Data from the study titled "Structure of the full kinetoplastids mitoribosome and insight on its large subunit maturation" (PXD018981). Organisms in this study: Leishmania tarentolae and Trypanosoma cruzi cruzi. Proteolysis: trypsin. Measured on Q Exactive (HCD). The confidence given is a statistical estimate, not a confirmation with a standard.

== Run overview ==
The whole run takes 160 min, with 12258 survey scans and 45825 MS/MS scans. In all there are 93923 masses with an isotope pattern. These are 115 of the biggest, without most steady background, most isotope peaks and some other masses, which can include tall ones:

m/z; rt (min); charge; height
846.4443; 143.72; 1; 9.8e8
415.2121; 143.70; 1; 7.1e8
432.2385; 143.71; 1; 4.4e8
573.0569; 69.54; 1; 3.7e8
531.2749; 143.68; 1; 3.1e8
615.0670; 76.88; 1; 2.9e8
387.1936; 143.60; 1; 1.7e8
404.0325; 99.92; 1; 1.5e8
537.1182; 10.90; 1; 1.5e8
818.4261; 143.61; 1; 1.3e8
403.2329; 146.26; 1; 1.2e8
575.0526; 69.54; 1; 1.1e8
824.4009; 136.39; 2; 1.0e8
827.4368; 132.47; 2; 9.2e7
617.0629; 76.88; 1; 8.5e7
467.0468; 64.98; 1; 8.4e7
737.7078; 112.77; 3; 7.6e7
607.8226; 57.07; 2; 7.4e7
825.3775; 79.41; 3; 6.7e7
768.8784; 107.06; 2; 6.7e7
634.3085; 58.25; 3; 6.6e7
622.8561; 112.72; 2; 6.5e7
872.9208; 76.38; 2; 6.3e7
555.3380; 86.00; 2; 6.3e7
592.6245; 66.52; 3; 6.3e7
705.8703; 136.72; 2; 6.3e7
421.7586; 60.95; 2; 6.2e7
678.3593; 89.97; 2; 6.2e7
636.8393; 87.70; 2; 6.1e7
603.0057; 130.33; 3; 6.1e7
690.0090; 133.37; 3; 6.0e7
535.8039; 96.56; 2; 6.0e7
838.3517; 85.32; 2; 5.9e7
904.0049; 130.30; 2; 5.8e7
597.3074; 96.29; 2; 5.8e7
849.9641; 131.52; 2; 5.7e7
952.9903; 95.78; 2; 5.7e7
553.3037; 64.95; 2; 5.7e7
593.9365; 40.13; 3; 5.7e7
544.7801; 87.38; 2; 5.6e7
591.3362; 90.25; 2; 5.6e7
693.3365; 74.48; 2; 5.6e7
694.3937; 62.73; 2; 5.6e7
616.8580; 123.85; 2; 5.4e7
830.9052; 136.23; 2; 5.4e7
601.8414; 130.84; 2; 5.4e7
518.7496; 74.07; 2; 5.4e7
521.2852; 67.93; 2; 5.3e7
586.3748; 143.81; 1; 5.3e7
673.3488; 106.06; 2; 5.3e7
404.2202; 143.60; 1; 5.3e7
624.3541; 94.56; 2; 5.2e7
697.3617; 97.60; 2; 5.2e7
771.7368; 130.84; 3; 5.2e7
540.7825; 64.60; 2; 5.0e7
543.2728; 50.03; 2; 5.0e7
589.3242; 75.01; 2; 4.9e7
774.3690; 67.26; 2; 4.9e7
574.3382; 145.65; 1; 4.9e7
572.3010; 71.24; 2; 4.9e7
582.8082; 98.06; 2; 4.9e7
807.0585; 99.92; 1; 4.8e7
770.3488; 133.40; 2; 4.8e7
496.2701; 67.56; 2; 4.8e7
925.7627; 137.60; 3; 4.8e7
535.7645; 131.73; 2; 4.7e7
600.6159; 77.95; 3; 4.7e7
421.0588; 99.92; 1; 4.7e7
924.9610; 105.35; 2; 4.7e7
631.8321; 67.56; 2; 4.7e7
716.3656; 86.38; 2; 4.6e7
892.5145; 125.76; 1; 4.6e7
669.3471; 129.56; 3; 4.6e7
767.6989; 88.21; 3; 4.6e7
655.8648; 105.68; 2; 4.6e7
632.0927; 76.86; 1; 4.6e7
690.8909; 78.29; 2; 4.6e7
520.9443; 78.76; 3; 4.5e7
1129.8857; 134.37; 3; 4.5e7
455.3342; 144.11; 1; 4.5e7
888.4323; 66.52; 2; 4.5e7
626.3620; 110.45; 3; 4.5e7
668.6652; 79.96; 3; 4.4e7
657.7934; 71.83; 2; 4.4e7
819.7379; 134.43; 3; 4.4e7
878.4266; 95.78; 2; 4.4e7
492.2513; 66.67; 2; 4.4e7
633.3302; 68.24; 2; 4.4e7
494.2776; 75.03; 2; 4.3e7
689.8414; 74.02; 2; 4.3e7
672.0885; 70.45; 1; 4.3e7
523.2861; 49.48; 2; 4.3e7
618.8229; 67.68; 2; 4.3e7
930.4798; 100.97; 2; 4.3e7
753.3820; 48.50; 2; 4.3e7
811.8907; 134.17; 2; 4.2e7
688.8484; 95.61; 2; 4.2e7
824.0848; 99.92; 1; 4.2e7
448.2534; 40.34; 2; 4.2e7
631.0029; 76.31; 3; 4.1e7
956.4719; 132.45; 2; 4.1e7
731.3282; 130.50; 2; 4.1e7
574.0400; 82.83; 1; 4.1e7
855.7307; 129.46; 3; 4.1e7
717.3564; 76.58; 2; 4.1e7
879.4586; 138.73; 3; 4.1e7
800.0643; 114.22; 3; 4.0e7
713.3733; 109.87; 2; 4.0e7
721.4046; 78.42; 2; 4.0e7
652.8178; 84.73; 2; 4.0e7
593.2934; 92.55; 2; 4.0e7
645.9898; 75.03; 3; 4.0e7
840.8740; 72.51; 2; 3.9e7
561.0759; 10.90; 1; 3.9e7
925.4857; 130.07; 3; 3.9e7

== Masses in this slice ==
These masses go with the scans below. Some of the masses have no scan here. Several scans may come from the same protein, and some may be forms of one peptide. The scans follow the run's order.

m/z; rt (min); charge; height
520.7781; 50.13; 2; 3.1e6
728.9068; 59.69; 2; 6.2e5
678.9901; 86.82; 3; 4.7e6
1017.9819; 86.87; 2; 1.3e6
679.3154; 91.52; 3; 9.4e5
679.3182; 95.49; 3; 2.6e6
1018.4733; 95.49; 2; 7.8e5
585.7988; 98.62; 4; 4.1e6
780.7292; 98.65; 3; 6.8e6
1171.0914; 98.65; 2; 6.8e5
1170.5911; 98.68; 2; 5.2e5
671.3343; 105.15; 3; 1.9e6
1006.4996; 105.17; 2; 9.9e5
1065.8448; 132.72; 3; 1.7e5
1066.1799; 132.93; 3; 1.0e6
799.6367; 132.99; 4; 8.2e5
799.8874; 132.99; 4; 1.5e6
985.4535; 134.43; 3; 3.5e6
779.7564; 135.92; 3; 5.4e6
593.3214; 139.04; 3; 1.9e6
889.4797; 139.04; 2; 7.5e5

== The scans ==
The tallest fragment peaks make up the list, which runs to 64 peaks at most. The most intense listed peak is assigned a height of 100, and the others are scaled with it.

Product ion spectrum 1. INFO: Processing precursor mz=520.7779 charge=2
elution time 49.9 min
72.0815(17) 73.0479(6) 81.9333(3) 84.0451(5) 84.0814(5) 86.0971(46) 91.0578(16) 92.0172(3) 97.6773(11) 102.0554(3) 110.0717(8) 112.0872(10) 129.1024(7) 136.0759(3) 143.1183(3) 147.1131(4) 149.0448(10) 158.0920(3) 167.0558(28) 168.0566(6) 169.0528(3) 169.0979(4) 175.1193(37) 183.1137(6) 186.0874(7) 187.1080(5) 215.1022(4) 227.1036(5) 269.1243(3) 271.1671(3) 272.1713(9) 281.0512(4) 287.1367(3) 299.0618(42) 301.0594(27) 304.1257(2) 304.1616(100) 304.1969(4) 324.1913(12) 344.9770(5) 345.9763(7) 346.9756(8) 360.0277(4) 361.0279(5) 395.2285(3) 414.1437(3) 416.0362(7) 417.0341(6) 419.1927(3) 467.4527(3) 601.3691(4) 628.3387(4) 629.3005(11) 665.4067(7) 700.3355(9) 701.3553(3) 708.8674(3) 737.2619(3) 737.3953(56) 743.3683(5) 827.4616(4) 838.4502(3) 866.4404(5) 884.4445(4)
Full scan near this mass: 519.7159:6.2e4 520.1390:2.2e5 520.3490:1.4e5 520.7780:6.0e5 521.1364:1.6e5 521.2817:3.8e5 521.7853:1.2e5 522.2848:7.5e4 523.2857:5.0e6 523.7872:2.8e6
Putative peptide: (pyro)-QVLAARDER, 98%
From: Uncharacterized protein (LtaPh_1912651, A0A640KEC3)
Peak identities: V immonium (72.0815) | a1 (84.0451) | L/I immonium (86.0971) | E immonium (102.0554) | R-NH3 immonium (112.0872) | y1-NH3 (158.0920) | y1 (175.1193) | a2 (183.1137) | y2-NH3 (287.1367) | y2 (304.1616) | b3 (324.1913) | b4 (395.2285) | y3 (419.1927) | y5-NH3 (629.3005) | y6-NH3 (700.3355) | b7 (737.3953) | b8 (866.4404)

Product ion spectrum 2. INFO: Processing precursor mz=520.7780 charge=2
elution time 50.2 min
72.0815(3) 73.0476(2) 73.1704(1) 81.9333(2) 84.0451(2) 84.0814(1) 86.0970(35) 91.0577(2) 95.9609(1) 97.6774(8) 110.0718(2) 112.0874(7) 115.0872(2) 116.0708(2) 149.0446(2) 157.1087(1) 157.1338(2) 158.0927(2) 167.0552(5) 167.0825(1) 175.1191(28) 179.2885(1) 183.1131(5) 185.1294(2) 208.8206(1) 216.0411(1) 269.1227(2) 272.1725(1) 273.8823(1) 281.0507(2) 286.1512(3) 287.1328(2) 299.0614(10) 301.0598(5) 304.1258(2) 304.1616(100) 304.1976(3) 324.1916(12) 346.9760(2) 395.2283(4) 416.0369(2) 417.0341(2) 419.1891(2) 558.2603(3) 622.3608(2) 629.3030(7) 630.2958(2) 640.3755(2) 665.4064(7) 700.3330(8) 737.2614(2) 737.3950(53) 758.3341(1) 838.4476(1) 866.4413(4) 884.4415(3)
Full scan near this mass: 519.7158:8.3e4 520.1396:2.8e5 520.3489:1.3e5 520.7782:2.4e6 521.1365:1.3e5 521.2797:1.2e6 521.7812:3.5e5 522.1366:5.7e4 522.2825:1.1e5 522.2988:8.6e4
Same precursor as scan 1 and at about the same time. The peaks in common include that scan's b3, b4, b7, b8, y1, y2 and y3.
Putative peptide: (pyro)-QVLAARDER, 99%
From: Uncharacterized protein (LtaPh_1912651, A0A640KEC3)
Peak identities: V immonium (72.0815) | a1 (84.0451) | L/I immonium (86.0970) | R-NH3 immonium (112.0874) | y1-H2O (157.1087) | LA-CO internal (157.1338) | y1-NH3 (158.0927) | y1 (175.1191) | a2 (183.1131) | LA internal (185.1294) | y2-H2O (286.1512) | y2-NH3 (287.1328) | y2 (304.1616) | b3 (324.1916) | b4 (395.2283) | y3 (419.1891) | y4-NH3 (558.2603) | y5-NH3 (629.3030) | y6-NH3 (700.3330) | b7 (737.3950) | a8 (838.4476) | b8 (866.4413)

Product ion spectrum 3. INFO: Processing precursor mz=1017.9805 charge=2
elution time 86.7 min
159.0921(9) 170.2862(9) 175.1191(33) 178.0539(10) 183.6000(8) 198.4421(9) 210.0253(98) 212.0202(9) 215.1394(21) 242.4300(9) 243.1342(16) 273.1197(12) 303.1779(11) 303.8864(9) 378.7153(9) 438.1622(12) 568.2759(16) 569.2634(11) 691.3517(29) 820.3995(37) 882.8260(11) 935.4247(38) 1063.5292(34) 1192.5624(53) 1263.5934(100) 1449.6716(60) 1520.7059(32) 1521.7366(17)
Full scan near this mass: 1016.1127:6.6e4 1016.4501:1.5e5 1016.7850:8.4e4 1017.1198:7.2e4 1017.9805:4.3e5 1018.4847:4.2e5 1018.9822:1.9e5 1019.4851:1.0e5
Putative peptide: LENGTAWAEKDEGMSLQR, 99%
From: Uncharacterized protein (LtaPh_1912651, A0A640KEC3)
Peak identities: W immonium (159.0921) | y1 (175.1191) | a2 (215.1394) | b2 (243.1342) | NGT internal (273.1197) | y2 (303.1779) | b6-H2O (568.2759) | b6-NH3 (569.2634) | y6 (691.3517) | y7 (820.3995) | y8 (935.4247) | y9 (1063.5292) | y10 (1192.5624) | y11 (1263.5934) | y12 (1449.6716) | y13 (1520.7059)

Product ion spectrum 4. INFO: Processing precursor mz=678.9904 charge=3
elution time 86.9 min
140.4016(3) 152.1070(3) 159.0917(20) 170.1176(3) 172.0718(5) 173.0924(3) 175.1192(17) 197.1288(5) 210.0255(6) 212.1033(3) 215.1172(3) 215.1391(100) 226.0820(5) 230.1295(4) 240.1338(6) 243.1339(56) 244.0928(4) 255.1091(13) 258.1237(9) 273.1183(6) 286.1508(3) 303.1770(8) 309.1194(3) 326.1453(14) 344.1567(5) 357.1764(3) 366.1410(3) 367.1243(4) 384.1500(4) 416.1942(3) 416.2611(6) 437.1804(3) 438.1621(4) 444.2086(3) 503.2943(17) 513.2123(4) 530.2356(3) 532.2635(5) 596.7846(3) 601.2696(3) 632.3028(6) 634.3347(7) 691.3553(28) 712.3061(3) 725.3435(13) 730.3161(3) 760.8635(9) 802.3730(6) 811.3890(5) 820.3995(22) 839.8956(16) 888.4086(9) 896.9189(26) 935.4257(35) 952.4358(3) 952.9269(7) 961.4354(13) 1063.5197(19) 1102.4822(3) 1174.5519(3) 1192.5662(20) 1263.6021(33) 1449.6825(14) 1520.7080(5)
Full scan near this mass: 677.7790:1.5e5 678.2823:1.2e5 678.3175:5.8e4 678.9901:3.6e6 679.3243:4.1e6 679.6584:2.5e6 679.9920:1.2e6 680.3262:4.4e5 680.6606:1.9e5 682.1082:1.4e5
Same neutral mass as scan 3, in a different charge state and at about the same time. The peaks in common include that scan's y6, y7, y8, y9, y10, y11, y12 and y13.
Putative peptide: LENGTAWAEKDEGMSLQR, 99%
From: Uncharacterized protein (LtaPh_1912651, A0A640KEC3)
Peak identities: W immonium (159.0917) | NG internal (172.0718) | TA internal (173.0924) | y1 (175.1192) | a2 (215.1391) | EN-H2O internal (226.0820) | AW-CO internal (230.1295) | b2 (243.1339) | EN internal (244.0928) | NGT-H2O internal (255.1091) | AW internal (258.1237) | NGT internal (273.1183) | y2-NH3 (286.1508) | y2 (303.1770) | NGTA internal (344.1567) | b3 (357.1764) | GTAW internal (416.1942) | y3 (416.2611) | AEKD internal (444.2086) | y4 (503.2943) | y9^2 (532.2635) | y10^2 (596.7846) | y11^2 (632.3028) | y5 (634.3347) | y6 (691.3553) | y12^2 (725.3435) | y13^2 (760.8635) | y14^2 (811.3890) | y7 (820.3995) | y15^2 (839.8956) | y16-NH3^2 (888.4086) | y16^2 (896.9189) | y8 (935.4257) | y17-H2O^2 (952.4358) | y17-NH3^2 (952.9269) | y17^2 (961.4354) | y9 (1063.5197) | y10-H2O (1174.5519) | y10 (1192.5662) | y11 (1263.6021) | y12 (1449.6825) | y13 (1520.7080)

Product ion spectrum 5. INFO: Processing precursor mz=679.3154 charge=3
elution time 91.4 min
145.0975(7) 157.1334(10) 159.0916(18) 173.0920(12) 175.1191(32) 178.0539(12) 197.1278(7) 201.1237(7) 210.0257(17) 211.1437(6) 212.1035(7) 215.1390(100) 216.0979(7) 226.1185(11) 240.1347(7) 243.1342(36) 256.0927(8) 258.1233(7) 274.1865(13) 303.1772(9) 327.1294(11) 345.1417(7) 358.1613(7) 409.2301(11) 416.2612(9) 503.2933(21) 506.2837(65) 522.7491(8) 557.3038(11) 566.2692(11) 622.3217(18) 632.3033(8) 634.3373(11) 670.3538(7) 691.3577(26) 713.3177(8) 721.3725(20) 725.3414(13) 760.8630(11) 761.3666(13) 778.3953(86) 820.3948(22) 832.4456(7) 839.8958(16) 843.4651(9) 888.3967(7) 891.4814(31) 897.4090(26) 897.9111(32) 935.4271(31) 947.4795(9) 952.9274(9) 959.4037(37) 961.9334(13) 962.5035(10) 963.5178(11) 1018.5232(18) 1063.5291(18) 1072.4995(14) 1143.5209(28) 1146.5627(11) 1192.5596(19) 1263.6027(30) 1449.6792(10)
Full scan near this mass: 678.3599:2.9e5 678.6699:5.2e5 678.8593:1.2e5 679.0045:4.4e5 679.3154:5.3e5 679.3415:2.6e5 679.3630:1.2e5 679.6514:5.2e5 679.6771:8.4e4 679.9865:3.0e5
Against scan 4, this peptide measures about 0.97 Da heavier. Recurring here: scan 4's y9, y10, y11, y11^2, y12, y12^2, y13^2 and y15^2. Moved by the same mass, divided by the ion's charge: scan 4's b3 to 358.1613, y16^2 to 897.4090, y17^2 to 961.9334.
Putative peptide: LEN(deam)GTAWAEKDEGMSLQR, 99%
From: Uncharacterized protein (LtaPh_1912651, A0A640KEC3)
Peak identities: TA-CO internal (145.0975) | W immonium (159.0916) | TA internal (173.0920) | y1 (175.1191) | SL internal (201.1237) | a2 (215.1390) | b2 (243.1342) | AW internal (258.1233) | y2 (303.1772) | N(deam)GTA internal (345.1417) | b3 (358.1613) | y3 (416.2612) | y4 (503.2933) | y11^2 (632.3033) | y5 (634.3373) | y6 (691.3577) | y12^2 (725.3414) | y13^2 (760.8630) | y13^2 isotope (761.3666) | y7 (820.3948) | y15^2 (839.8958) | y16-H2O^2 (888.3967) | y16^2 (897.4090) | y16^2 isotope (897.9111) | y8 (935.4271) | y17-H2O^2 (952.9274) | y17^2 (961.9334) | y9 (1063.5291) | y10 (1192.5596) | y11 (1263.6027) | y12 (1449.6792)

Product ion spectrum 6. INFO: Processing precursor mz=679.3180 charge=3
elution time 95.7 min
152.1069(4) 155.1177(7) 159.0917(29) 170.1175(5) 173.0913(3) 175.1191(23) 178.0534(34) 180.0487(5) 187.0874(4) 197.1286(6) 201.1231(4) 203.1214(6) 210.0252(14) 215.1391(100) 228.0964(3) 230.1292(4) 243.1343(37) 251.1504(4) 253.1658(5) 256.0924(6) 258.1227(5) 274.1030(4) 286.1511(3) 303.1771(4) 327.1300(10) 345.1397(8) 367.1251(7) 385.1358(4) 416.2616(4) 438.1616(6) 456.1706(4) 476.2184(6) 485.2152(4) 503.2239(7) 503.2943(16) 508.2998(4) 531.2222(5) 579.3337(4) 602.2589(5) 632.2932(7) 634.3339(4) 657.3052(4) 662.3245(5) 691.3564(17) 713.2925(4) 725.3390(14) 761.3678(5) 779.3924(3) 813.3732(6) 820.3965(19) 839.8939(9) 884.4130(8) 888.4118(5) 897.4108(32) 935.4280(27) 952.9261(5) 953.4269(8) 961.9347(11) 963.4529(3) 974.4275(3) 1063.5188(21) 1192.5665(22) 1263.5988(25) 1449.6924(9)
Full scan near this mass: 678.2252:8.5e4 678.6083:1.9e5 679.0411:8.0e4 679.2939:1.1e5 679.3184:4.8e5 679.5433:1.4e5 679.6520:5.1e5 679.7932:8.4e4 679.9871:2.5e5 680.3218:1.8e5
Same precursor as scan 5, but 4 min later. Recurring here: scan 5's y9, y10, y11, y12, y12^2, y15^2, y16^2 and y17^2.
Putative peptide: LEN(deam)GTAWAEKDEGMSLQR, 90%
From: Uncharacterized protein (LtaPh_1912651, A0A640KEC3)
Peak identities: W immonium (159.0917) | TA internal (173.0913) | y1 (175.1191) | SL internal (201.1231) | a2 (215.1391) | AW-CO internal (230.1292) | b2 (243.1343) | N(deam)GT-H2O internal (256.0924) | AW internal (258.1227) | N(deam)GT internal (274.1030) | y2-NH3 (286.1511) | y2 (303.1771) | N(deam)GTA internal (345.1397) | y3 (416.2616) | y4 (503.2943) | y5 (634.3339) | y6 (691.3564) | y12^2 (725.3390) | y7 (820.3965) | y15^2 (839.8939) | y16-H2O^2 (888.4118) | y16^2 (897.4108) | y8 (935.4280) | y17-H2O^2 (952.9261) | y17-NH3^2 (953.4269) | y17^2 (961.9347) | y9 (1063.5188) | y10 (1192.5665) | y11 (1263.5988) | y12 (1449.6924)

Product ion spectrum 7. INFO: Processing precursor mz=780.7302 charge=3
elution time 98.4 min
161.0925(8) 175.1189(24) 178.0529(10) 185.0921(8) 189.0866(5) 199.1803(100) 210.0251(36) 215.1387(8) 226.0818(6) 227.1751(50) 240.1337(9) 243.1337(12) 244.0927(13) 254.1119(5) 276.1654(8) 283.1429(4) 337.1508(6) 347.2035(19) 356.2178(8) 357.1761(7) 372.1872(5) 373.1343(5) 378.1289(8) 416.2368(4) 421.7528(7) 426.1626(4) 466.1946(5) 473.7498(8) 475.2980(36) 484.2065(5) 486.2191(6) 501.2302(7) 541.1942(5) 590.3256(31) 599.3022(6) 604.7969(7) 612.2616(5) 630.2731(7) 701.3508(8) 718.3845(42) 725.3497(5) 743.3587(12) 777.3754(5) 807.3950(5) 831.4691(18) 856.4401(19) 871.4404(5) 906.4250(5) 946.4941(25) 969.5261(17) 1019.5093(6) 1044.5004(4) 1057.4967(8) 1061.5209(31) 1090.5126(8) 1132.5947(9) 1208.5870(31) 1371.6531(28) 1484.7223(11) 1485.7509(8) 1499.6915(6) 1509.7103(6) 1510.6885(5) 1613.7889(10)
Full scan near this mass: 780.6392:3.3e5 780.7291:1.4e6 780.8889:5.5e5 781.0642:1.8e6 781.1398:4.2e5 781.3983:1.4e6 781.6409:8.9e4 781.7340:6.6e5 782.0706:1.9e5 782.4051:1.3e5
Putative peptide: ILENEKEIYFDDLQDKATR, 99%
From: Uncharacterized protein (LtaPh_1912651, A0A640KEC3)
Peak identities: y1 (175.1189) | a2 (199.1803) | LE-CO internal (215.1387) | EN-H2O internal (226.0818) | b2 (227.1751) | LE internal (243.1337) | EN internal (244.0927) | y2 (276.1654) | y3 (347.2035) | b3 (356.2178) | LEN internal (357.1761) | NEK internal (372.1872) | ENE internal (373.1343) | FDD internal (378.1289) | y7^2 (416.2368) | YFD internal (426.1626) | y8^2 (473.7498) | y4 (475.2980) | LENE internal (486.2191) | ENEK internal (501.2302) | YFDD internal (541.1942) | y5 (590.3256) | b5 (599.3022) | y10^2 (604.7969) | y6-NH3 (701.3508) | y6 (718.3845) | y13^2 (807.3950) | y7 (831.4691) | b7 (856.4401) | y14^2 (871.4404) | y8 (946.4941) | b8 (969.5261) | y9-NH3 (1044.5004) | y17^2 (1057.4967) | y9 (1061.5209) | b9 (1132.5947) | y10 (1208.5870) | y11 (1371.6531) | b12 (1509.7103) | y13 (1613.7889)

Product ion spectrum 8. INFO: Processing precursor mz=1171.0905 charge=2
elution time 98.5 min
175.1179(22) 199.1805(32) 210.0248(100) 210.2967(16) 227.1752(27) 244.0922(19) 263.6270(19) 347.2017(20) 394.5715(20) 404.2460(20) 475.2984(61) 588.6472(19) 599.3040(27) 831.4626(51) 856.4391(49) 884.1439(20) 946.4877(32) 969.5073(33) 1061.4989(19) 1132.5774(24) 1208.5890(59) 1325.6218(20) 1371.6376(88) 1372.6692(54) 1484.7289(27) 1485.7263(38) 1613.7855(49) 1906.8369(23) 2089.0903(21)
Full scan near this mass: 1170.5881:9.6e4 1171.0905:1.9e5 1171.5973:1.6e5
Putative peptide: ILENEKEIYFDDLQDKATR via the M+1 peak, 99%
From: Uncharacterized protein (LtaPh_1912651, A0A640KEC3)
Peak identities: y1 (175.1179) | a2 (199.1805) | b2 (227.1752) | EN internal (244.0922) | y3 (347.2017) | y4 (475.2984) | b5 (599.3040) | y7 (831.4626) | b7 (856.4391) | y8 (946.4877) | b8 (969.5073) | y9 (1061.4989) | b9 (1132.5774) | y10 (1208.5890) | y11 (1371.6376) | y12 (1484.7289) | y12 isotope (1485.7263) | y13 (1613.7855)

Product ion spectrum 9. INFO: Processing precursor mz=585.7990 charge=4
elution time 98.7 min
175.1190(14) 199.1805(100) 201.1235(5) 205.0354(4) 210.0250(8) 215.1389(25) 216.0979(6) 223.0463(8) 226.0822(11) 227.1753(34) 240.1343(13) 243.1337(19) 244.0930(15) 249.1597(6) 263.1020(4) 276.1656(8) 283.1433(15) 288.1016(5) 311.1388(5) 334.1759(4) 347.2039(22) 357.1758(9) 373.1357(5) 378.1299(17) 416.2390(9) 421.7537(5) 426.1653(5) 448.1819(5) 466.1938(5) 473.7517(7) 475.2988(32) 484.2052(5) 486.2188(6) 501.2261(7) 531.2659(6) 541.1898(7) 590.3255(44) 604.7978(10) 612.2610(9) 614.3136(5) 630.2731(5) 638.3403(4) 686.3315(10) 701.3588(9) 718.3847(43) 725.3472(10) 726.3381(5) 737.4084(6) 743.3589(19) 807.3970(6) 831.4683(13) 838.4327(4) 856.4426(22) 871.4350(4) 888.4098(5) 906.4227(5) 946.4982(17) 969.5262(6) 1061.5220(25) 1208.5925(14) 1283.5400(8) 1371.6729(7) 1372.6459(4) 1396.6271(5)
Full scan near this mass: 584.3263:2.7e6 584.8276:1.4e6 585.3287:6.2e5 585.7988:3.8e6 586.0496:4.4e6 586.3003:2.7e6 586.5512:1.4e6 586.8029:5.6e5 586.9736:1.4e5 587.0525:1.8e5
The same neutral mass as scan 7, in a different charge state and at about the same time. The peaks in common include scan 7's y7^2, y8, y8^2, y9, y10, y10^2, y13^2 and y14^2.
Putative peptide: ILENEKEIYFDDLQDKATR, 99%
From: Uncharacterized protein (LtaPh_1912651, A0A640KEC3)
Peak identities: y1 (175.1190) | a2 (199.1805) | LE-CO internal (215.1389) | EN-CO internal (216.0979) | EN-H2O internal (226.0822) | b2 (227.1753) | y6^3 (240.1343) | LE internal (243.1337) | EN internal (244.0930) | FD internal (263.1020) | y2 (276.1656) | YF-CO internal (283.1433) | YF internal (311.1388) | y3 (347.2039) | LEN internal (357.1758) | ENE internal (373.1357) | FDD internal (378.1299) | y7^2 (416.2390) | YFD internal (426.1653) | y8^2 (473.7517) | y4 (475.2988) | LENE internal (486.2188) | y9^2 (531.2659) | YFDD internal (541.1898) | y5 (590.3255) | y10^2 (604.7978) | y11^2 (686.3315) | y6-NH3 (701.3588) | y6 (718.3847) | y13^2 (807.3970) | y7 (831.4683) | b7-H2O (838.4327) | b7 (856.4426) | y14^2 (871.4350) | y8 (946.4982) | b8 (969.5262) | y9 (1061.5220) | y10 (1208.5925)

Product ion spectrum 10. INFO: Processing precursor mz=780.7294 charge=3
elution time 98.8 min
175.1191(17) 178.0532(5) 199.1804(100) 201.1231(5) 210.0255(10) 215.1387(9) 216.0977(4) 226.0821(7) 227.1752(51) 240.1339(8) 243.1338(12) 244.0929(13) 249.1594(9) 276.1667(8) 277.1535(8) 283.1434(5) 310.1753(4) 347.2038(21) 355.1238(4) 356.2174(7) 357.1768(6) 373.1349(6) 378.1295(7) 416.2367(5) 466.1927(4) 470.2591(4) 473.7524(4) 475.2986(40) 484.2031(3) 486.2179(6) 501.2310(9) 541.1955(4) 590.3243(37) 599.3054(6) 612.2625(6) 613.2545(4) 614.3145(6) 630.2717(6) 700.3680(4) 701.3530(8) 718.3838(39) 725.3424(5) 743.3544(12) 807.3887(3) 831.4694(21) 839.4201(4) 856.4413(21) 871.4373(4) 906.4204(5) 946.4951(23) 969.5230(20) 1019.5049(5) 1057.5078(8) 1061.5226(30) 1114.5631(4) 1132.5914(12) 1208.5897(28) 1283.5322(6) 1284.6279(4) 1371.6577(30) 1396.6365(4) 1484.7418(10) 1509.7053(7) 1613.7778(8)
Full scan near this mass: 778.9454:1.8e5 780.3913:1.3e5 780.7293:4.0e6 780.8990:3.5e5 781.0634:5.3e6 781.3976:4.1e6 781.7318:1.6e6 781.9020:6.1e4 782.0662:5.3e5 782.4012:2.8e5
Same neutral mass as scan 9, in a different charge state and at about the same time. Shared peaks include scan 9's y7, y7^2, y8, y8^2, y9, y10, y13^2 and y14^2.
Putative peptide: ILENEKEIYFDDLQDKATR, 99%
From: Uncharacterized protein (LtaPh_1912651, A0A640KEC3)
Peak identities: y1 (175.1191) | a2 (199.1804) | LE-CO internal (215.1387) | EN-CO internal (216.0977) | EN-H2O internal (226.0821) | b2 (227.1752) | LE internal (243.1338) | EN internal (244.0929) | IY-CO internal (249.1594) | y2 (276.1667) | IY internal (277.1535) | y3 (347.2038) | ENE-H2O internal (355.1238) | b3 (356.2174) | LEN internal (357.1768) | ENE internal (373.1349) | FDD internal (378.1295) | y7^2 (416.2367) | b4 (470.2591) | y8^2 (473.7524) | y4 (475.2986) | LENE internal (486.2179) | ENEK internal (501.2310) | YFDD internal (541.1955) | y5 (590.3243) | b5 (599.3054) | y6-H2O (700.3680) | y6-NH3 (701.3530) | y6 (718.3838) | y13^2 (807.3887) | y7 (831.4694) | b7-NH3 (839.4201) | b7 (856.4413) | y14^2 (871.4373) | y8 (946.4951) | b8 (969.5230) | y17^2 (1057.5078) | y9 (1061.5226) | b9 (1132.5914) | y10 (1208.5897) | y11 (1371.6577) | y12 (1484.7418) | b12 (1509.7053) | y13 (1613.7778)

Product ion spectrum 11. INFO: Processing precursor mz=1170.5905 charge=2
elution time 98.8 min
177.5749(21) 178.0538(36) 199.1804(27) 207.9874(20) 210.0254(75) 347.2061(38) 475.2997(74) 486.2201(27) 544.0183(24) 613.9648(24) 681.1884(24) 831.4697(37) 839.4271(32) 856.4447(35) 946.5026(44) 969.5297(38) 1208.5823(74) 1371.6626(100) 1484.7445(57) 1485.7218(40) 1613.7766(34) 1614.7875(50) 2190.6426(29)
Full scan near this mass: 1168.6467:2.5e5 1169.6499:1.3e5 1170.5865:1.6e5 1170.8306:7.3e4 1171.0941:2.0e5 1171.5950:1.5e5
Same neutral mass as scan 10, at another charge and at about the same time. Shared peaks include scan 10's y3, y4, y7, y8, y10, y11, y12 and y13.
Putative peptide: ILENEKEIYFDDLQDKATR, 90%
From: Uncharacterized protein (LtaPh_1912651, A0A640KEC3)
Peak identities: a2 (199.1804) | y3 (347.2061) | y4 (475.2997) | LENE internal (486.2201) | y7 (831.4697) | b7-NH3 (839.4271) | b7 (856.4447) | y8 (946.5026) | b8 (969.5297) | y10 (1208.5823) | y11 (1371.6626) | y12 (1484.7445) | y13 (1613.7766) | y13 isotope (1614.7875)

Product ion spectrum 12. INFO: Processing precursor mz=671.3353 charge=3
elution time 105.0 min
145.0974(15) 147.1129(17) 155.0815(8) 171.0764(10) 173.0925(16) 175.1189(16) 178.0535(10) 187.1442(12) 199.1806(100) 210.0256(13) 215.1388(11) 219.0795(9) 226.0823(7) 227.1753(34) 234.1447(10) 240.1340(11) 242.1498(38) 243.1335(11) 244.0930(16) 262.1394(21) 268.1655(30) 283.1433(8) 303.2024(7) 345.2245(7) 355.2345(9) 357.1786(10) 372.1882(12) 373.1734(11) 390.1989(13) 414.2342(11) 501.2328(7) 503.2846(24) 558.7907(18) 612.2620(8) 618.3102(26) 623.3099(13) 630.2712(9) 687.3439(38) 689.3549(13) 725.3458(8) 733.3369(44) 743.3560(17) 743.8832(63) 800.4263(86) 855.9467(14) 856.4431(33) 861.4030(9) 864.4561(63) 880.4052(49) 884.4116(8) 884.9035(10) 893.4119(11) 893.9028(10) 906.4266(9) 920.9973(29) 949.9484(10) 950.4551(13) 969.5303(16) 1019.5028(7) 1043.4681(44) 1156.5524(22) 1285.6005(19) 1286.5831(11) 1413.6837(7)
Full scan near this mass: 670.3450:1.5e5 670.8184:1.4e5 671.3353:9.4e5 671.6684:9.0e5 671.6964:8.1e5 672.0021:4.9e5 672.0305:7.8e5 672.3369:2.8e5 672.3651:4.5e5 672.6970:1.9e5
Against scan 10, this peptide measures about 328.18 Da lighter. The peaks in common include that scan's b2, b7 and b8. Moved by the same mass: scan 10's y4 to 147.1129 (y1 here), y5 to 262.1394 (y2 here), y6 to 390.1989 (y3 here), y7 to 503.2846 (y4 here), y8 to 618.3102 (y5 here).
Putative peptide: ILENEKEIYFDDLQDK, 99%
From: Uncharacterized protein (LtaPh_1912651, A0A640KEC3)
Peak identities: y1 (147.1129) | a2 (199.1806) | LE-CO internal (215.1388) | EN-H2O internal (226.0823) | b2 (227.1753) | LQ internal (242.1498) | LE internal (243.1335) | EN internal (244.0930) | y2 (262.1394) | LEN internal (357.1786) | y3-H2O (372.1882) | y3-NH3 (373.1734) | y3 (390.1989) | ENEK internal (501.2328) | y4 (503.2846) | y5 (618.3102) | y6 (733.3369) | b7 (856.4431) | y7 (880.4052) | y14-H2O^2 (884.4116) | y14-NH3^2 (884.9035) | y14^2 (893.4119) | y15^2 (949.9484) | y15^2 isotope (950.4551) | b8 (969.5303) | y8 (1043.4681) | y9 (1156.5524) | y10 (1285.6005) | y11 (1413.6837)

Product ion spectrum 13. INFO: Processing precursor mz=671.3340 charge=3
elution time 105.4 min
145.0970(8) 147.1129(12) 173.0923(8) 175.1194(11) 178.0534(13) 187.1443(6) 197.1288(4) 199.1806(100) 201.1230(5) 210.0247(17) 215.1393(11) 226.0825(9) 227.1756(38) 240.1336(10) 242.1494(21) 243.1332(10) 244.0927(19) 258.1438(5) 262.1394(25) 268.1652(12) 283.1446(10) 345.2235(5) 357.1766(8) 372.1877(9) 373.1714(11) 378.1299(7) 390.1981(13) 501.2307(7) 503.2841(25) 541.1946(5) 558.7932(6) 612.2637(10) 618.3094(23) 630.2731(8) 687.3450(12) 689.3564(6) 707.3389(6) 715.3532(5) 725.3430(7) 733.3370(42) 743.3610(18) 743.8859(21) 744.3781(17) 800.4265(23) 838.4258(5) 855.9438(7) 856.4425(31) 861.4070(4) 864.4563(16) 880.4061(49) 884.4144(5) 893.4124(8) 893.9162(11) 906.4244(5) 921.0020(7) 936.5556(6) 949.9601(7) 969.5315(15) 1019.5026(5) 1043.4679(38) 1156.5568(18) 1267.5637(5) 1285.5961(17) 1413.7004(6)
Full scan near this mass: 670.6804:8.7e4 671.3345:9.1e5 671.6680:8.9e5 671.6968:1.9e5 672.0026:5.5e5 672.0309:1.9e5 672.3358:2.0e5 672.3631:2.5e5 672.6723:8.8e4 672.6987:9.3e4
Same precursor as scan 12 and at about the same time. Shared peaks include that scan's y6, y7, y8, y9, y10, y11, y14^2 and y15^2.
Putative peptide: ILENEKEIYFDDLQDK, 99%
From: Uncharacterized protein (LtaPh_1912651, A0A640KEC3)
Peak identities: y1 (147.1129) | a2 (199.1806) | LE-CO internal (215.1393) | EN-H2O internal (226.0825) | b2 (227.1756) | EK-H2O internal (240.1336) | LQ internal (242.1494) | LE internal (243.1332) | EN internal (244.0927) | EK internal (258.1438) | y2 (262.1394) | LEN internal (357.1766) | y3-H2O (372.1877) | y3-NH3 (373.1714) | FDD internal (378.1299) | y3 (390.1981) | ENEK internal (501.2307) | y4 (503.2841) | YFDD internal (541.1946) | y5 (618.3094) | y6 (733.3370) | b7-H2O (838.4258) | b7 (856.4425) | y7 (880.4061) | y14-H2O^2 (884.4144) | y14^2 (893.4124) | y14^2 isotope (893.9162) | y15^2 (949.9601) | b8 (969.5315) | y8 (1043.4679) | y9 (1156.5568) | y10 (1285.5961) | y11 (1413.7004)

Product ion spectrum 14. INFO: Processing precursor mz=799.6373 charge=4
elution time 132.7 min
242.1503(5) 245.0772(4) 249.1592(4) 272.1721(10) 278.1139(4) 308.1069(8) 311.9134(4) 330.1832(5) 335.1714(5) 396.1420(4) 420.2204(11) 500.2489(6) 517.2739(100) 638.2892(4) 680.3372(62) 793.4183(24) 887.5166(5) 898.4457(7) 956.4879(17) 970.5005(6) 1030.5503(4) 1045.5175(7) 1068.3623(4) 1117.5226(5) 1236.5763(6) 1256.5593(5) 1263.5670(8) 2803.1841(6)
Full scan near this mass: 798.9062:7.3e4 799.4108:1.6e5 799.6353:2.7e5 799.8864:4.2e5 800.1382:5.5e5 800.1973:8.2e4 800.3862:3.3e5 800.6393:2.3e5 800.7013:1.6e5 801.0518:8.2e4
Putative peptide: LKAYHTAGQIQSNYDEIFC(cam)YLYPSTGR, 90%
From: Uncharacterized protein (LtaPh_1912651, A0A640KEC3)
Peak identities: QI internal (242.1503) | DE internal (245.0772) | NY internal (278.1139) | FC(cam) internal (308.1069) | y4 (420.2204) | y5-NH3 (500.2489) | y5 (517.2739) | y6 (680.3372) | y7 (793.4183) | y8 (956.4879) | b9 (970.5005) | y10 (1263.5670)

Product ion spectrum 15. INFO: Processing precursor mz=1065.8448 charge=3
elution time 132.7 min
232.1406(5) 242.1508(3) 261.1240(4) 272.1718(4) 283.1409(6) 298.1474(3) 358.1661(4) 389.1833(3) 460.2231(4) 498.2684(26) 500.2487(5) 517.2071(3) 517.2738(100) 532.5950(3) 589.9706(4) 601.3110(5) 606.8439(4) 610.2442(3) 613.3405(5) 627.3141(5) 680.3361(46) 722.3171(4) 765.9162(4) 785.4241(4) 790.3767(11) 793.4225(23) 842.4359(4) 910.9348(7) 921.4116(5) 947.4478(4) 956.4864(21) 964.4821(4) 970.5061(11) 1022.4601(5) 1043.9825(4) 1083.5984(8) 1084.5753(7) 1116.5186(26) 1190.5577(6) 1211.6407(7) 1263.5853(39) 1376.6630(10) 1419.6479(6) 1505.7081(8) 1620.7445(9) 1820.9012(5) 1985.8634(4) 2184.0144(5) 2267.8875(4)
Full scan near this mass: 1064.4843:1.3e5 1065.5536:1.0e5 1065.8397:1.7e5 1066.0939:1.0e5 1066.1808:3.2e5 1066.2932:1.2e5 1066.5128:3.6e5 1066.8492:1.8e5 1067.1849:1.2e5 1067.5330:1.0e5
Same neutral mass as scan 14, at another charge and at about the same time. The peaks in common include that scan's b9, y5, y6, y7, y8 and y10.
Putative peptide: LKAYHTAGQIQSNYDEIFC(cam)YLYPSTGR, 99%
From: Uncharacterized protein (LtaPh_1912651, A0A640KEC3)
Peak identities: y2 (232.1406) | QI internal (242.1508) | YP internal (261.1240) | y5-NH3 (500.2487) | y5 (517.2738) | b5 (613.3405) | y6 (680.3361) | b7 (785.4241) | y7 (793.4225) | b8 (842.4359) | y8 (956.4864) | b9 (970.5061) | b10 (1083.5984) | y9 (1116.5186) | b11 (1211.6407) | y10 (1263.5853) | y11 (1376.6630) | y12 (1505.7081) | y13 (1620.7445)

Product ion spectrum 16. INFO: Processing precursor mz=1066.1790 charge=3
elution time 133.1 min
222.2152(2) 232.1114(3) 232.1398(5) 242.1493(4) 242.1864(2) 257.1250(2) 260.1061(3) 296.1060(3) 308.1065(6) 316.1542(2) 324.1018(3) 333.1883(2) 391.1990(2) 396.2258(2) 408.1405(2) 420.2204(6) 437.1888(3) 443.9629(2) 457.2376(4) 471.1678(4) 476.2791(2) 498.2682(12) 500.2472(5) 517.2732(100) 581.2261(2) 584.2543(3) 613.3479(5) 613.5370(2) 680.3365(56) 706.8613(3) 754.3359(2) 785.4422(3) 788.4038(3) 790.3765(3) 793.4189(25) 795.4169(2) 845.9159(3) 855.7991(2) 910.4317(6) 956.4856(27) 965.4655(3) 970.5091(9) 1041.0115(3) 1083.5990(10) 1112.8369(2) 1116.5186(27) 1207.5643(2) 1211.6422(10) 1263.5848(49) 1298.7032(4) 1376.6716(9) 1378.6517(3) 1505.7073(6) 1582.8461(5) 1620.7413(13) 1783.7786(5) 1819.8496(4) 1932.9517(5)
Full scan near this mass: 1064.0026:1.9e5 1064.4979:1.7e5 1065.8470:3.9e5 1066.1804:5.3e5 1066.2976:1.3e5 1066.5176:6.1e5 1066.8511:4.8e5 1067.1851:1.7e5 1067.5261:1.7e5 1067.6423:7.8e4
Putative peptide: LKAYHTAGQIQSNYDEIFC(cam)YLYPSTGR via the M+1 peak, 99%
From: Uncharacterized protein (LtaPh_1912651, A0A640KEC3)
Peak identities: y2 (232.1398) | QI internal (242.1493) | b2 (242.1864) | AGQ internal (257.1250) | C(cam)Y-CO internal (296.1060) | FC(cam) internal (308.1065) | C(cam)Y internal (324.1018) | y3 (333.1883) | YDE internal (408.1405) | y4 (420.2204) | C(cam)YL internal (437.1888) | QIQS internal (457.2376) | FC(cam)Y internal (471.1678) | b4 (476.2791) | y5-NH3 (500.2472) | y5 (517.2732) | IFC(cam)Y internal (584.2543) | b5 (613.3479) | y6 (680.3365) | b13^2 (706.8613) | b7 (785.4422) | b14^2 (788.4038) | y7 (793.4189) | b15^2 (845.9159) | b16^2 (910.4317) | y8 (956.4856) | b9 (970.5091) | b10 (1083.5990) | y9 (1116.5186) | b11 (1211.6422) | y10 (1263.5848) | b12 (1298.7032) | y11 (1376.6716) | y12 (1505.7073) | y13 (1620.7413) | y14 (1783.7786) | b16 (1819.8496) | b17 (1932.9517)

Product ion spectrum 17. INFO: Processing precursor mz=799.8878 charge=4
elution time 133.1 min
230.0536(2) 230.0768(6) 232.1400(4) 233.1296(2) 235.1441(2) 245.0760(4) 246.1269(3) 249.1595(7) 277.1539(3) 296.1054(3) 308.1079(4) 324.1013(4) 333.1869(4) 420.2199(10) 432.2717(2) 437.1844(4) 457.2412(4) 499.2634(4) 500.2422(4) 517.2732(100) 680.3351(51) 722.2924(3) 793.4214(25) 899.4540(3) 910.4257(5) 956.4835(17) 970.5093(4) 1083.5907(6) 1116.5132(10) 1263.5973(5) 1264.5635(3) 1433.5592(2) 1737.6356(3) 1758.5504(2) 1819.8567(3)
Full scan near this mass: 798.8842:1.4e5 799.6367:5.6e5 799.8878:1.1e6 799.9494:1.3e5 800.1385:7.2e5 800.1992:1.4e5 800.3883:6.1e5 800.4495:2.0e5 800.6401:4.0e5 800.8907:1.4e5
Putative peptide: LKAYHTAGQIQSNYDEIFC(cam)YLYPSTGR via the M+1 peak, 90%
From: Uncharacterized protein (LtaPh_1912651, A0A640KEC3)
Peak identities: y2 (232.1400) | DE internal (245.0760) | YL-CO internal (249.1595) | YL internal (277.1539) | C(cam)Y-CO internal (296.1054) | FC(cam) internal (308.1079) | C(cam)Y internal (324.1013) | y3 (333.1869) | y4 (420.2199) | C(cam)YL internal (437.1844) | QIQS internal (457.2412) | y5-H2O (499.2634) | y5-NH3 (500.2422) | y5 (517.2732) | y6 (680.3351) | y7 (793.4214) | b16^2 (910.4257) | y8 (956.4835) | b9 (970.5093) | b10 (1083.5907) | y9 (1116.5132) | b16 (1819.8567)

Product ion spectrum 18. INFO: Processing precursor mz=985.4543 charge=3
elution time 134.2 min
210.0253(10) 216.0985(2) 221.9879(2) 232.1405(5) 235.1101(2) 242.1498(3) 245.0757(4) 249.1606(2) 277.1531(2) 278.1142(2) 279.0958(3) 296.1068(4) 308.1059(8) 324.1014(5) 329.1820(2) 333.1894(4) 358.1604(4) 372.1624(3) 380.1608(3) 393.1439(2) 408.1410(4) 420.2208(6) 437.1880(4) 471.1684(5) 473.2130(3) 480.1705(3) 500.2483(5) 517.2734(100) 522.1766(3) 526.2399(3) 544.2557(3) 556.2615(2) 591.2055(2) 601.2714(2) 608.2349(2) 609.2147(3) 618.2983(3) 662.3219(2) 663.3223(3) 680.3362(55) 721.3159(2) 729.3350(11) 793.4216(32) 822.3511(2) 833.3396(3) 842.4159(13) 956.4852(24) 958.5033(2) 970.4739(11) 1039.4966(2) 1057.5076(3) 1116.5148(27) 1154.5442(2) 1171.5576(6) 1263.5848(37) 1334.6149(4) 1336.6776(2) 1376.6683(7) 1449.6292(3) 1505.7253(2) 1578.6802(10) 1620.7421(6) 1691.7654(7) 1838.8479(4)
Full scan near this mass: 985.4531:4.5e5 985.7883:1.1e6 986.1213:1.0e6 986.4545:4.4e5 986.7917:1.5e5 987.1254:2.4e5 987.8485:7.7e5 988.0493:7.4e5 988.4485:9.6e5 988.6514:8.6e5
Relative to scan 15, this peptide measures about 241.17 Da lighter. Shared peaks include that scan's y6, y7, y8, y9, y10, y11, y12 and y13. Shifted by that mass: scan 15's b5 to 372.1624 (b3 here), b7 to 544.2557 (b5 here), b8 to 601.2714 (b6 here), b9 to 729.3350 (b7 here), b10 to 842.4159 (b8 here).
Putative peptide: AYHTAGQIQSNYDEIFC(cam)YLYPSTGR, 99%
From: Uncharacterized protein (LtaPh_1912651, A0A640KEC3)
Peak identities: QS internal (216.0985) | y2 (232.1405) | b2 (235.1101) | QI internal (242.1498) | DE internal (245.0757) | YL-CO internal (249.1606) | YL internal (277.1531) | NY internal (278.1142) | YD internal (279.0958) | C(cam)Y-CO internal (296.1068) | FC(cam) internal (308.1059) | C(cam)Y internal (324.1014) | IQS internal (329.1820) | y3 (333.1894) | DEI internal (358.1604) | b3 (372.1624) | NYD internal (393.1439) | YDE internal (408.1410) | y4 (420.2208) | C(cam)YL internal (437.1880) | FC(cam)Y internal (471.1684) | b4 (473.2130) | SNYD internal (480.1705) | y5-NH3 (500.2483) | y5 (517.2734) | b5-H2O (526.2399) | b5 (544.2557) | b6 (601.2714) | y6-H2O (662.3219) | y6 (680.3362) | b7 (729.3350) | y7 (793.4216) | b8 (842.4159) | y8 (956.4852) | b9 (970.4739) | b10-H2O (1039.4966) | b10 (1057.5076) | y9 (1116.5148) | b11 (1171.5576) | y10 (1263.5848) | b12 (1334.6149) | y11 (1376.6683) | b13 (1449.6292) | y12 (1505.7253) | b14 (1578.6802) | y13 (1620.7421) | b15 (1691.7654) | b16 (1838.8479)

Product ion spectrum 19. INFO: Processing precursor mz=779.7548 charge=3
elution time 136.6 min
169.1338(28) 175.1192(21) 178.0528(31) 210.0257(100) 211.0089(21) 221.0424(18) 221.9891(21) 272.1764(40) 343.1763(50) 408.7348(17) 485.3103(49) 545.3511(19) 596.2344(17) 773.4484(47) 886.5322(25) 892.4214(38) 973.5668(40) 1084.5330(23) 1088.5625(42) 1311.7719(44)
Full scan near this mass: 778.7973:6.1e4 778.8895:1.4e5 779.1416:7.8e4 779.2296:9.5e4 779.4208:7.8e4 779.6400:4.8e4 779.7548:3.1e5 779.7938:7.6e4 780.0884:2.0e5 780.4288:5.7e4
Putative peptide: FGTPREGFPVFQSILDELKR via the M+1 peak, 90%
From: Uncharacterized protein (LtaPh_1912651, A0A640KEC3)
Peak identities: y1 (175.1192) | y4 (545.3511) | y6 (773.4484) | y7 (886.5322) | b8 (892.4214) | y8 (973.5668) | b10 (1088.5625)

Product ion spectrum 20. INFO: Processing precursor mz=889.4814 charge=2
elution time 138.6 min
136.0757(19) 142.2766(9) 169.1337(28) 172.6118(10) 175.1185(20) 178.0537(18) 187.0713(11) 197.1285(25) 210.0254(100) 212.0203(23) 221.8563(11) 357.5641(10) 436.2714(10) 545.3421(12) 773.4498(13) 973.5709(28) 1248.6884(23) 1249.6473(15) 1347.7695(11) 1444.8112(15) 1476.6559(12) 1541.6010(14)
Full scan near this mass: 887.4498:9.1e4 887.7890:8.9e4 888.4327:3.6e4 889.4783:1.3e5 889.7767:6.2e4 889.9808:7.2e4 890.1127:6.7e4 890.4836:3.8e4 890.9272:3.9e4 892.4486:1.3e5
Putative peptide: EGFPVFQSILDELKR, 99%
From: Uncharacterized protein (LtaPh_1912651, A0A640KEC3)
Peak identities: y1 (175.1185) | b2 (187.0713) | y4 (545.3421) | y6 (773.4498) | y8 (973.5709) | y10 (1248.6884) | y11 (1347.7695) | y12 (1444.8112)

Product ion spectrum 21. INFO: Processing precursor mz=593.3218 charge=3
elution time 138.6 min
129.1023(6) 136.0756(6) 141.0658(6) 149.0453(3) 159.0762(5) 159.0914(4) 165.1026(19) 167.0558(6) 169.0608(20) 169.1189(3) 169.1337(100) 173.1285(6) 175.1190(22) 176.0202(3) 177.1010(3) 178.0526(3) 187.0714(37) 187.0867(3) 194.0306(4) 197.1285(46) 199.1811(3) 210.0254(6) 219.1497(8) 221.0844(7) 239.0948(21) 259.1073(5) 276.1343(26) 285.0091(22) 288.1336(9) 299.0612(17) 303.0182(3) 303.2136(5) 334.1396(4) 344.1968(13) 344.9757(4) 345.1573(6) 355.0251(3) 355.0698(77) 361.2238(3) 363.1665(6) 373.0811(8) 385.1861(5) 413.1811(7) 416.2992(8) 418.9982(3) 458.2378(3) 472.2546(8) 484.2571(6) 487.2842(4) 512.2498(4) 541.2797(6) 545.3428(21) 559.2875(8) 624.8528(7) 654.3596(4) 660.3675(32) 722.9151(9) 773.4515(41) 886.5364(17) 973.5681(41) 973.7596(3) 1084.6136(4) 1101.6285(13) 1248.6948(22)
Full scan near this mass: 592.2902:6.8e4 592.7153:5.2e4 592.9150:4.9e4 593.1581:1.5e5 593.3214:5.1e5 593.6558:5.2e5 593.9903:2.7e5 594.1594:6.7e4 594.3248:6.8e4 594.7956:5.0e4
The same neutral mass as scan 20, in a different charge state and at about the same time. Recurring here: that scan's b2, y1, y4, y6, y8 and y10.
Putative peptide: EGFPVFQSILDELKR, 99%
From: Uncharacterized protein (LtaPh_1912651, A0A640KEC3)
Peak identities: a2 (159.0762) | b2-H2O (169.0608) | y1 (175.1190) | b2 (187.0714) | y2 (303.2136) | b3 (334.1396) | FPV internal (344.1968) | FQS-H2O internal (345.1573) | FQS internal (363.1665) | b4-H2O (413.1811) | y3 (416.2992) | PVFQ internal (472.2546) | y8^2 (487.2842) | b5-H2O (512.2498) | y4 (545.3428) | PVFQS internal (559.2875) | y10^2 (624.8528) | y5 (660.3675) | y12^2 (722.9151) | y6 (773.4515) | y7 (886.5364) | y8 (973.5681) | y9 (1101.6285) | y10 (1248.6948)

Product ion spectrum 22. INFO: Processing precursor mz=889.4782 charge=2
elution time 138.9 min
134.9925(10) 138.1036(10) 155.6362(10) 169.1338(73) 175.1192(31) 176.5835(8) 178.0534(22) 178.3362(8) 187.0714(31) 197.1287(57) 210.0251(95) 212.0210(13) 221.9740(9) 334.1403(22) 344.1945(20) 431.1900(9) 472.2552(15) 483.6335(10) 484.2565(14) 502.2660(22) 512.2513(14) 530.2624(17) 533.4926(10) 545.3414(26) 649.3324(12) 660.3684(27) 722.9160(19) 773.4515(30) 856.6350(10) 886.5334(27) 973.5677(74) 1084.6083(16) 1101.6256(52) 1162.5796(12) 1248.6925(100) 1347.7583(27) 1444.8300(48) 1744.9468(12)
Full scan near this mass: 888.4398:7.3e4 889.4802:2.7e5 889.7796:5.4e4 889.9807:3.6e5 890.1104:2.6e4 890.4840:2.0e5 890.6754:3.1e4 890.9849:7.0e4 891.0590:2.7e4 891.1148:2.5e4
Same neutral mass as scan 21, at another charge and at about the same time. The peaks in common include scan 21's y4, y5, y6, y7, y8, y9, y10 and y12^2.
Putative peptide: EGFPVFQSILDELKR, 99%
From: Uncharacterized protein (LtaPh_1912651, A0A640KEC3)
Peak identities: PV-CO internal (169.1338) | y1 (175.1192) | b2 (187.0714) | PV internal (197.1287) | b3 (334.1403) | FPV internal (344.1945) | b4 (431.1900) | PVFQ internal (472.2552) | a5 (502.2660) | b5-H2O (512.2513) | b5 (530.2624) | y4 (545.3414) | y5 (660.3684) | y12^2 (722.9160) | y6 (773.4515) | y7 (886.5334) | y8 (973.5677) | y9-NH3 (1084.6083) | y9 (1101.6256) | y10 (1248.6925) | y11 (1347.7583) | y12 (1444.8300)

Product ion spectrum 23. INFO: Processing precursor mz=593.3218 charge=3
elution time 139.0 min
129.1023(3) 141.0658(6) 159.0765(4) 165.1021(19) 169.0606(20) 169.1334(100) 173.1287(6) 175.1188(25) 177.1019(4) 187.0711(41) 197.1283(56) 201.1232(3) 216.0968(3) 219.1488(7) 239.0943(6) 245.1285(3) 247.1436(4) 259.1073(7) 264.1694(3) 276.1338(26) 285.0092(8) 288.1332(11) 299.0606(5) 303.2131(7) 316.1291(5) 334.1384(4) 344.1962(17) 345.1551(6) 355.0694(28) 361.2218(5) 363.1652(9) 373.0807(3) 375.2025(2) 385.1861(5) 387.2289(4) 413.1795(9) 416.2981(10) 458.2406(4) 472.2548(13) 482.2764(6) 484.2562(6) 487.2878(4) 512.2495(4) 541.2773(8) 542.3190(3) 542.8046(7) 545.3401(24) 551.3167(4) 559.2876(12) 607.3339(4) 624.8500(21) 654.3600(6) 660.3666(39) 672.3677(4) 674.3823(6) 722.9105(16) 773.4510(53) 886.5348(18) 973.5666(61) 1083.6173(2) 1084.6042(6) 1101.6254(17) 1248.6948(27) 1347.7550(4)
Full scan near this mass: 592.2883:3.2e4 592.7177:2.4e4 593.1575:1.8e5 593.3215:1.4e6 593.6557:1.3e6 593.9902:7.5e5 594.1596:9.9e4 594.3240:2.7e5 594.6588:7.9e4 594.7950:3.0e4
Same precursor as scan 21 and at about the same time. Recurring here: that scan's y6, y7, y8, y8^2, y9, y10, y10^2 and y12^2.
Putative peptide: EGFPVFQSILDELKR, 99%
From: Uncharacterized protein (LtaPh_1912651, A0A640KEC3)
Peak identities: a2 (159.0765) | b2-H2O (169.0606) | PV-CO internal (169.1334) | SI-CO internal (173.1287) | y1 (175.1188) | b2 (187.0711) | PV internal (197.1283) | SI internal (201.1232) | QS internal (216.0968) | VF-CO internal (219.1488) | FP internal (245.1285) | VF internal (247.1436) | y4-H2O^2 (264.1694) | FQ internal (276.1338) | y2 (303.2131) | b3-H2O (316.1291) | b3 (334.1384) | FPV internal (344.1962) | FQS-H2O internal (345.1551) | FQS internal (363.1652) | VFQ internal (375.2025) | y6^2 (387.2289) | b4-H2O (413.1795) | y3 (416.2981) | PVFQ internal (472.2548) | y12^3 (482.2764) | y8^2 (487.2878) | b5-H2O (512.2495) | y9-NH3^2 (542.8046) | y4 (545.3401) | y9^2 (551.3167) | PVFQS internal (559.2876) | y10^2 (624.8500) | y5 (660.3666) | PVFQSI internal (672.3677) | y11^2 (674.3823) | y12^2 (722.9105) | y6 (773.4510) | y7 (886.5348) | y8 (973.5666) | y9-H2O (1083.6173) | y9-NH3 (1084.6042) | y9 (1101.6254) | y10 (1248.6948) | y11 (1347.7550)

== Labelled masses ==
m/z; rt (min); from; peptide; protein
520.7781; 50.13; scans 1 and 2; (pyro)-QVLAARDER; Uncharacterized protein (A0A640KEC3)
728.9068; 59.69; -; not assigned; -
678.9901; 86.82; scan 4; LENGTAWAEKDEGMSLQR; Uncharacterized protein (A0A640KEC3)
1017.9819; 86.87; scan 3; LENGTAWAEKDEGMSLQR; Uncharacterized protein (A0A640KEC3)
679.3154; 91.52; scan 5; LEN(deam)GTAWAEKDEGMSLQR; Uncharacterized protein (A0A640KEC3)
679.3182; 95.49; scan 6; LEN(deam)GTAWAEKDEGMSLQR; Uncharacterized protein (A0A640KEC3)
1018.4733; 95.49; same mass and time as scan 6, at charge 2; LEN(deam)GTAWAEKDEGMSLQR; Uncharacterized protein (A0A640KEC3)
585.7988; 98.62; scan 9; ILENEKEIYFDDLQDKATR; Uncharacterized protein (A0A640KEC3)
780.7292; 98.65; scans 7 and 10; ILENEKEIYFDDLQDKATR; Uncharacterized protein (A0A640KEC3)
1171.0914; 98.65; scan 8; ILENEKEIYFDDLQDKATR via the M+1 peak; Uncharacterized protein (A0A640KEC3)
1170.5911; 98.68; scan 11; ILENEKEIYFDDLQDKATR; Uncharacterized protein (A0A640KEC3)
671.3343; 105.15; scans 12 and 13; ILENEKEIYFDDLQDK; Uncharacterized protein (A0A640KEC3)
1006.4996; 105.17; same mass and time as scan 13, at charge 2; ILENEKEIYFDDLQDK; Uncharacterized protein (A0A640KEC3)
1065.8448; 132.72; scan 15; LKAYHTAGQIQSNYDEIFC(cam)YLYPSTGR; Uncharacterized protein (A0A640KEC3)
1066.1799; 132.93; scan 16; LKAYHTAGQIQSNYDEIFC(cam)YLYPSTGR via the M+1 peak; Uncharacterized protein (A0A640KEC3)
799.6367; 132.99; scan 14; LKAYHTAGQIQSNYDEIFC(cam)YLYPSTGR; Uncharacterized protein (A0A640KEC3)
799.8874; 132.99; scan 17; LKAYHTAGQIQSNYDEIFC(cam)YLYPSTGR via the M+1 peak; Uncharacterized protein (A0A640KEC3)
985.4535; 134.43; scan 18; AYHTAGQIQSNYDEIFC(cam)YLYPSTGR; Uncharacterized protein (A0A640KEC3)
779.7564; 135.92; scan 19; FGTPREGFPVFQSILDELKR via the M+1 peak; Uncharacterized protein (A0A640KEC3)
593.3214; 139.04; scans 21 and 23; EGFPVFQSILDELKR; Uncharacterized protein (A0A640KEC3)
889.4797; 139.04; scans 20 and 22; EGFPVFQSILDELKR; Uncharacterized protein (A0A640KEC3)

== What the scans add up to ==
- Scans 1, 2, 3, 4, 5, 6, 7, 8, 9, 10, 11, 12, 13, 14, 15, 16, 17, 18, 19, 20, 21, 22 and 23: 8 peptides of Uncharacterized protein (LtaPh_1912651, A0A640KEC3). These scans cover residues 658-677, 682-708, 721-748 and 758-775 of its 915 residues.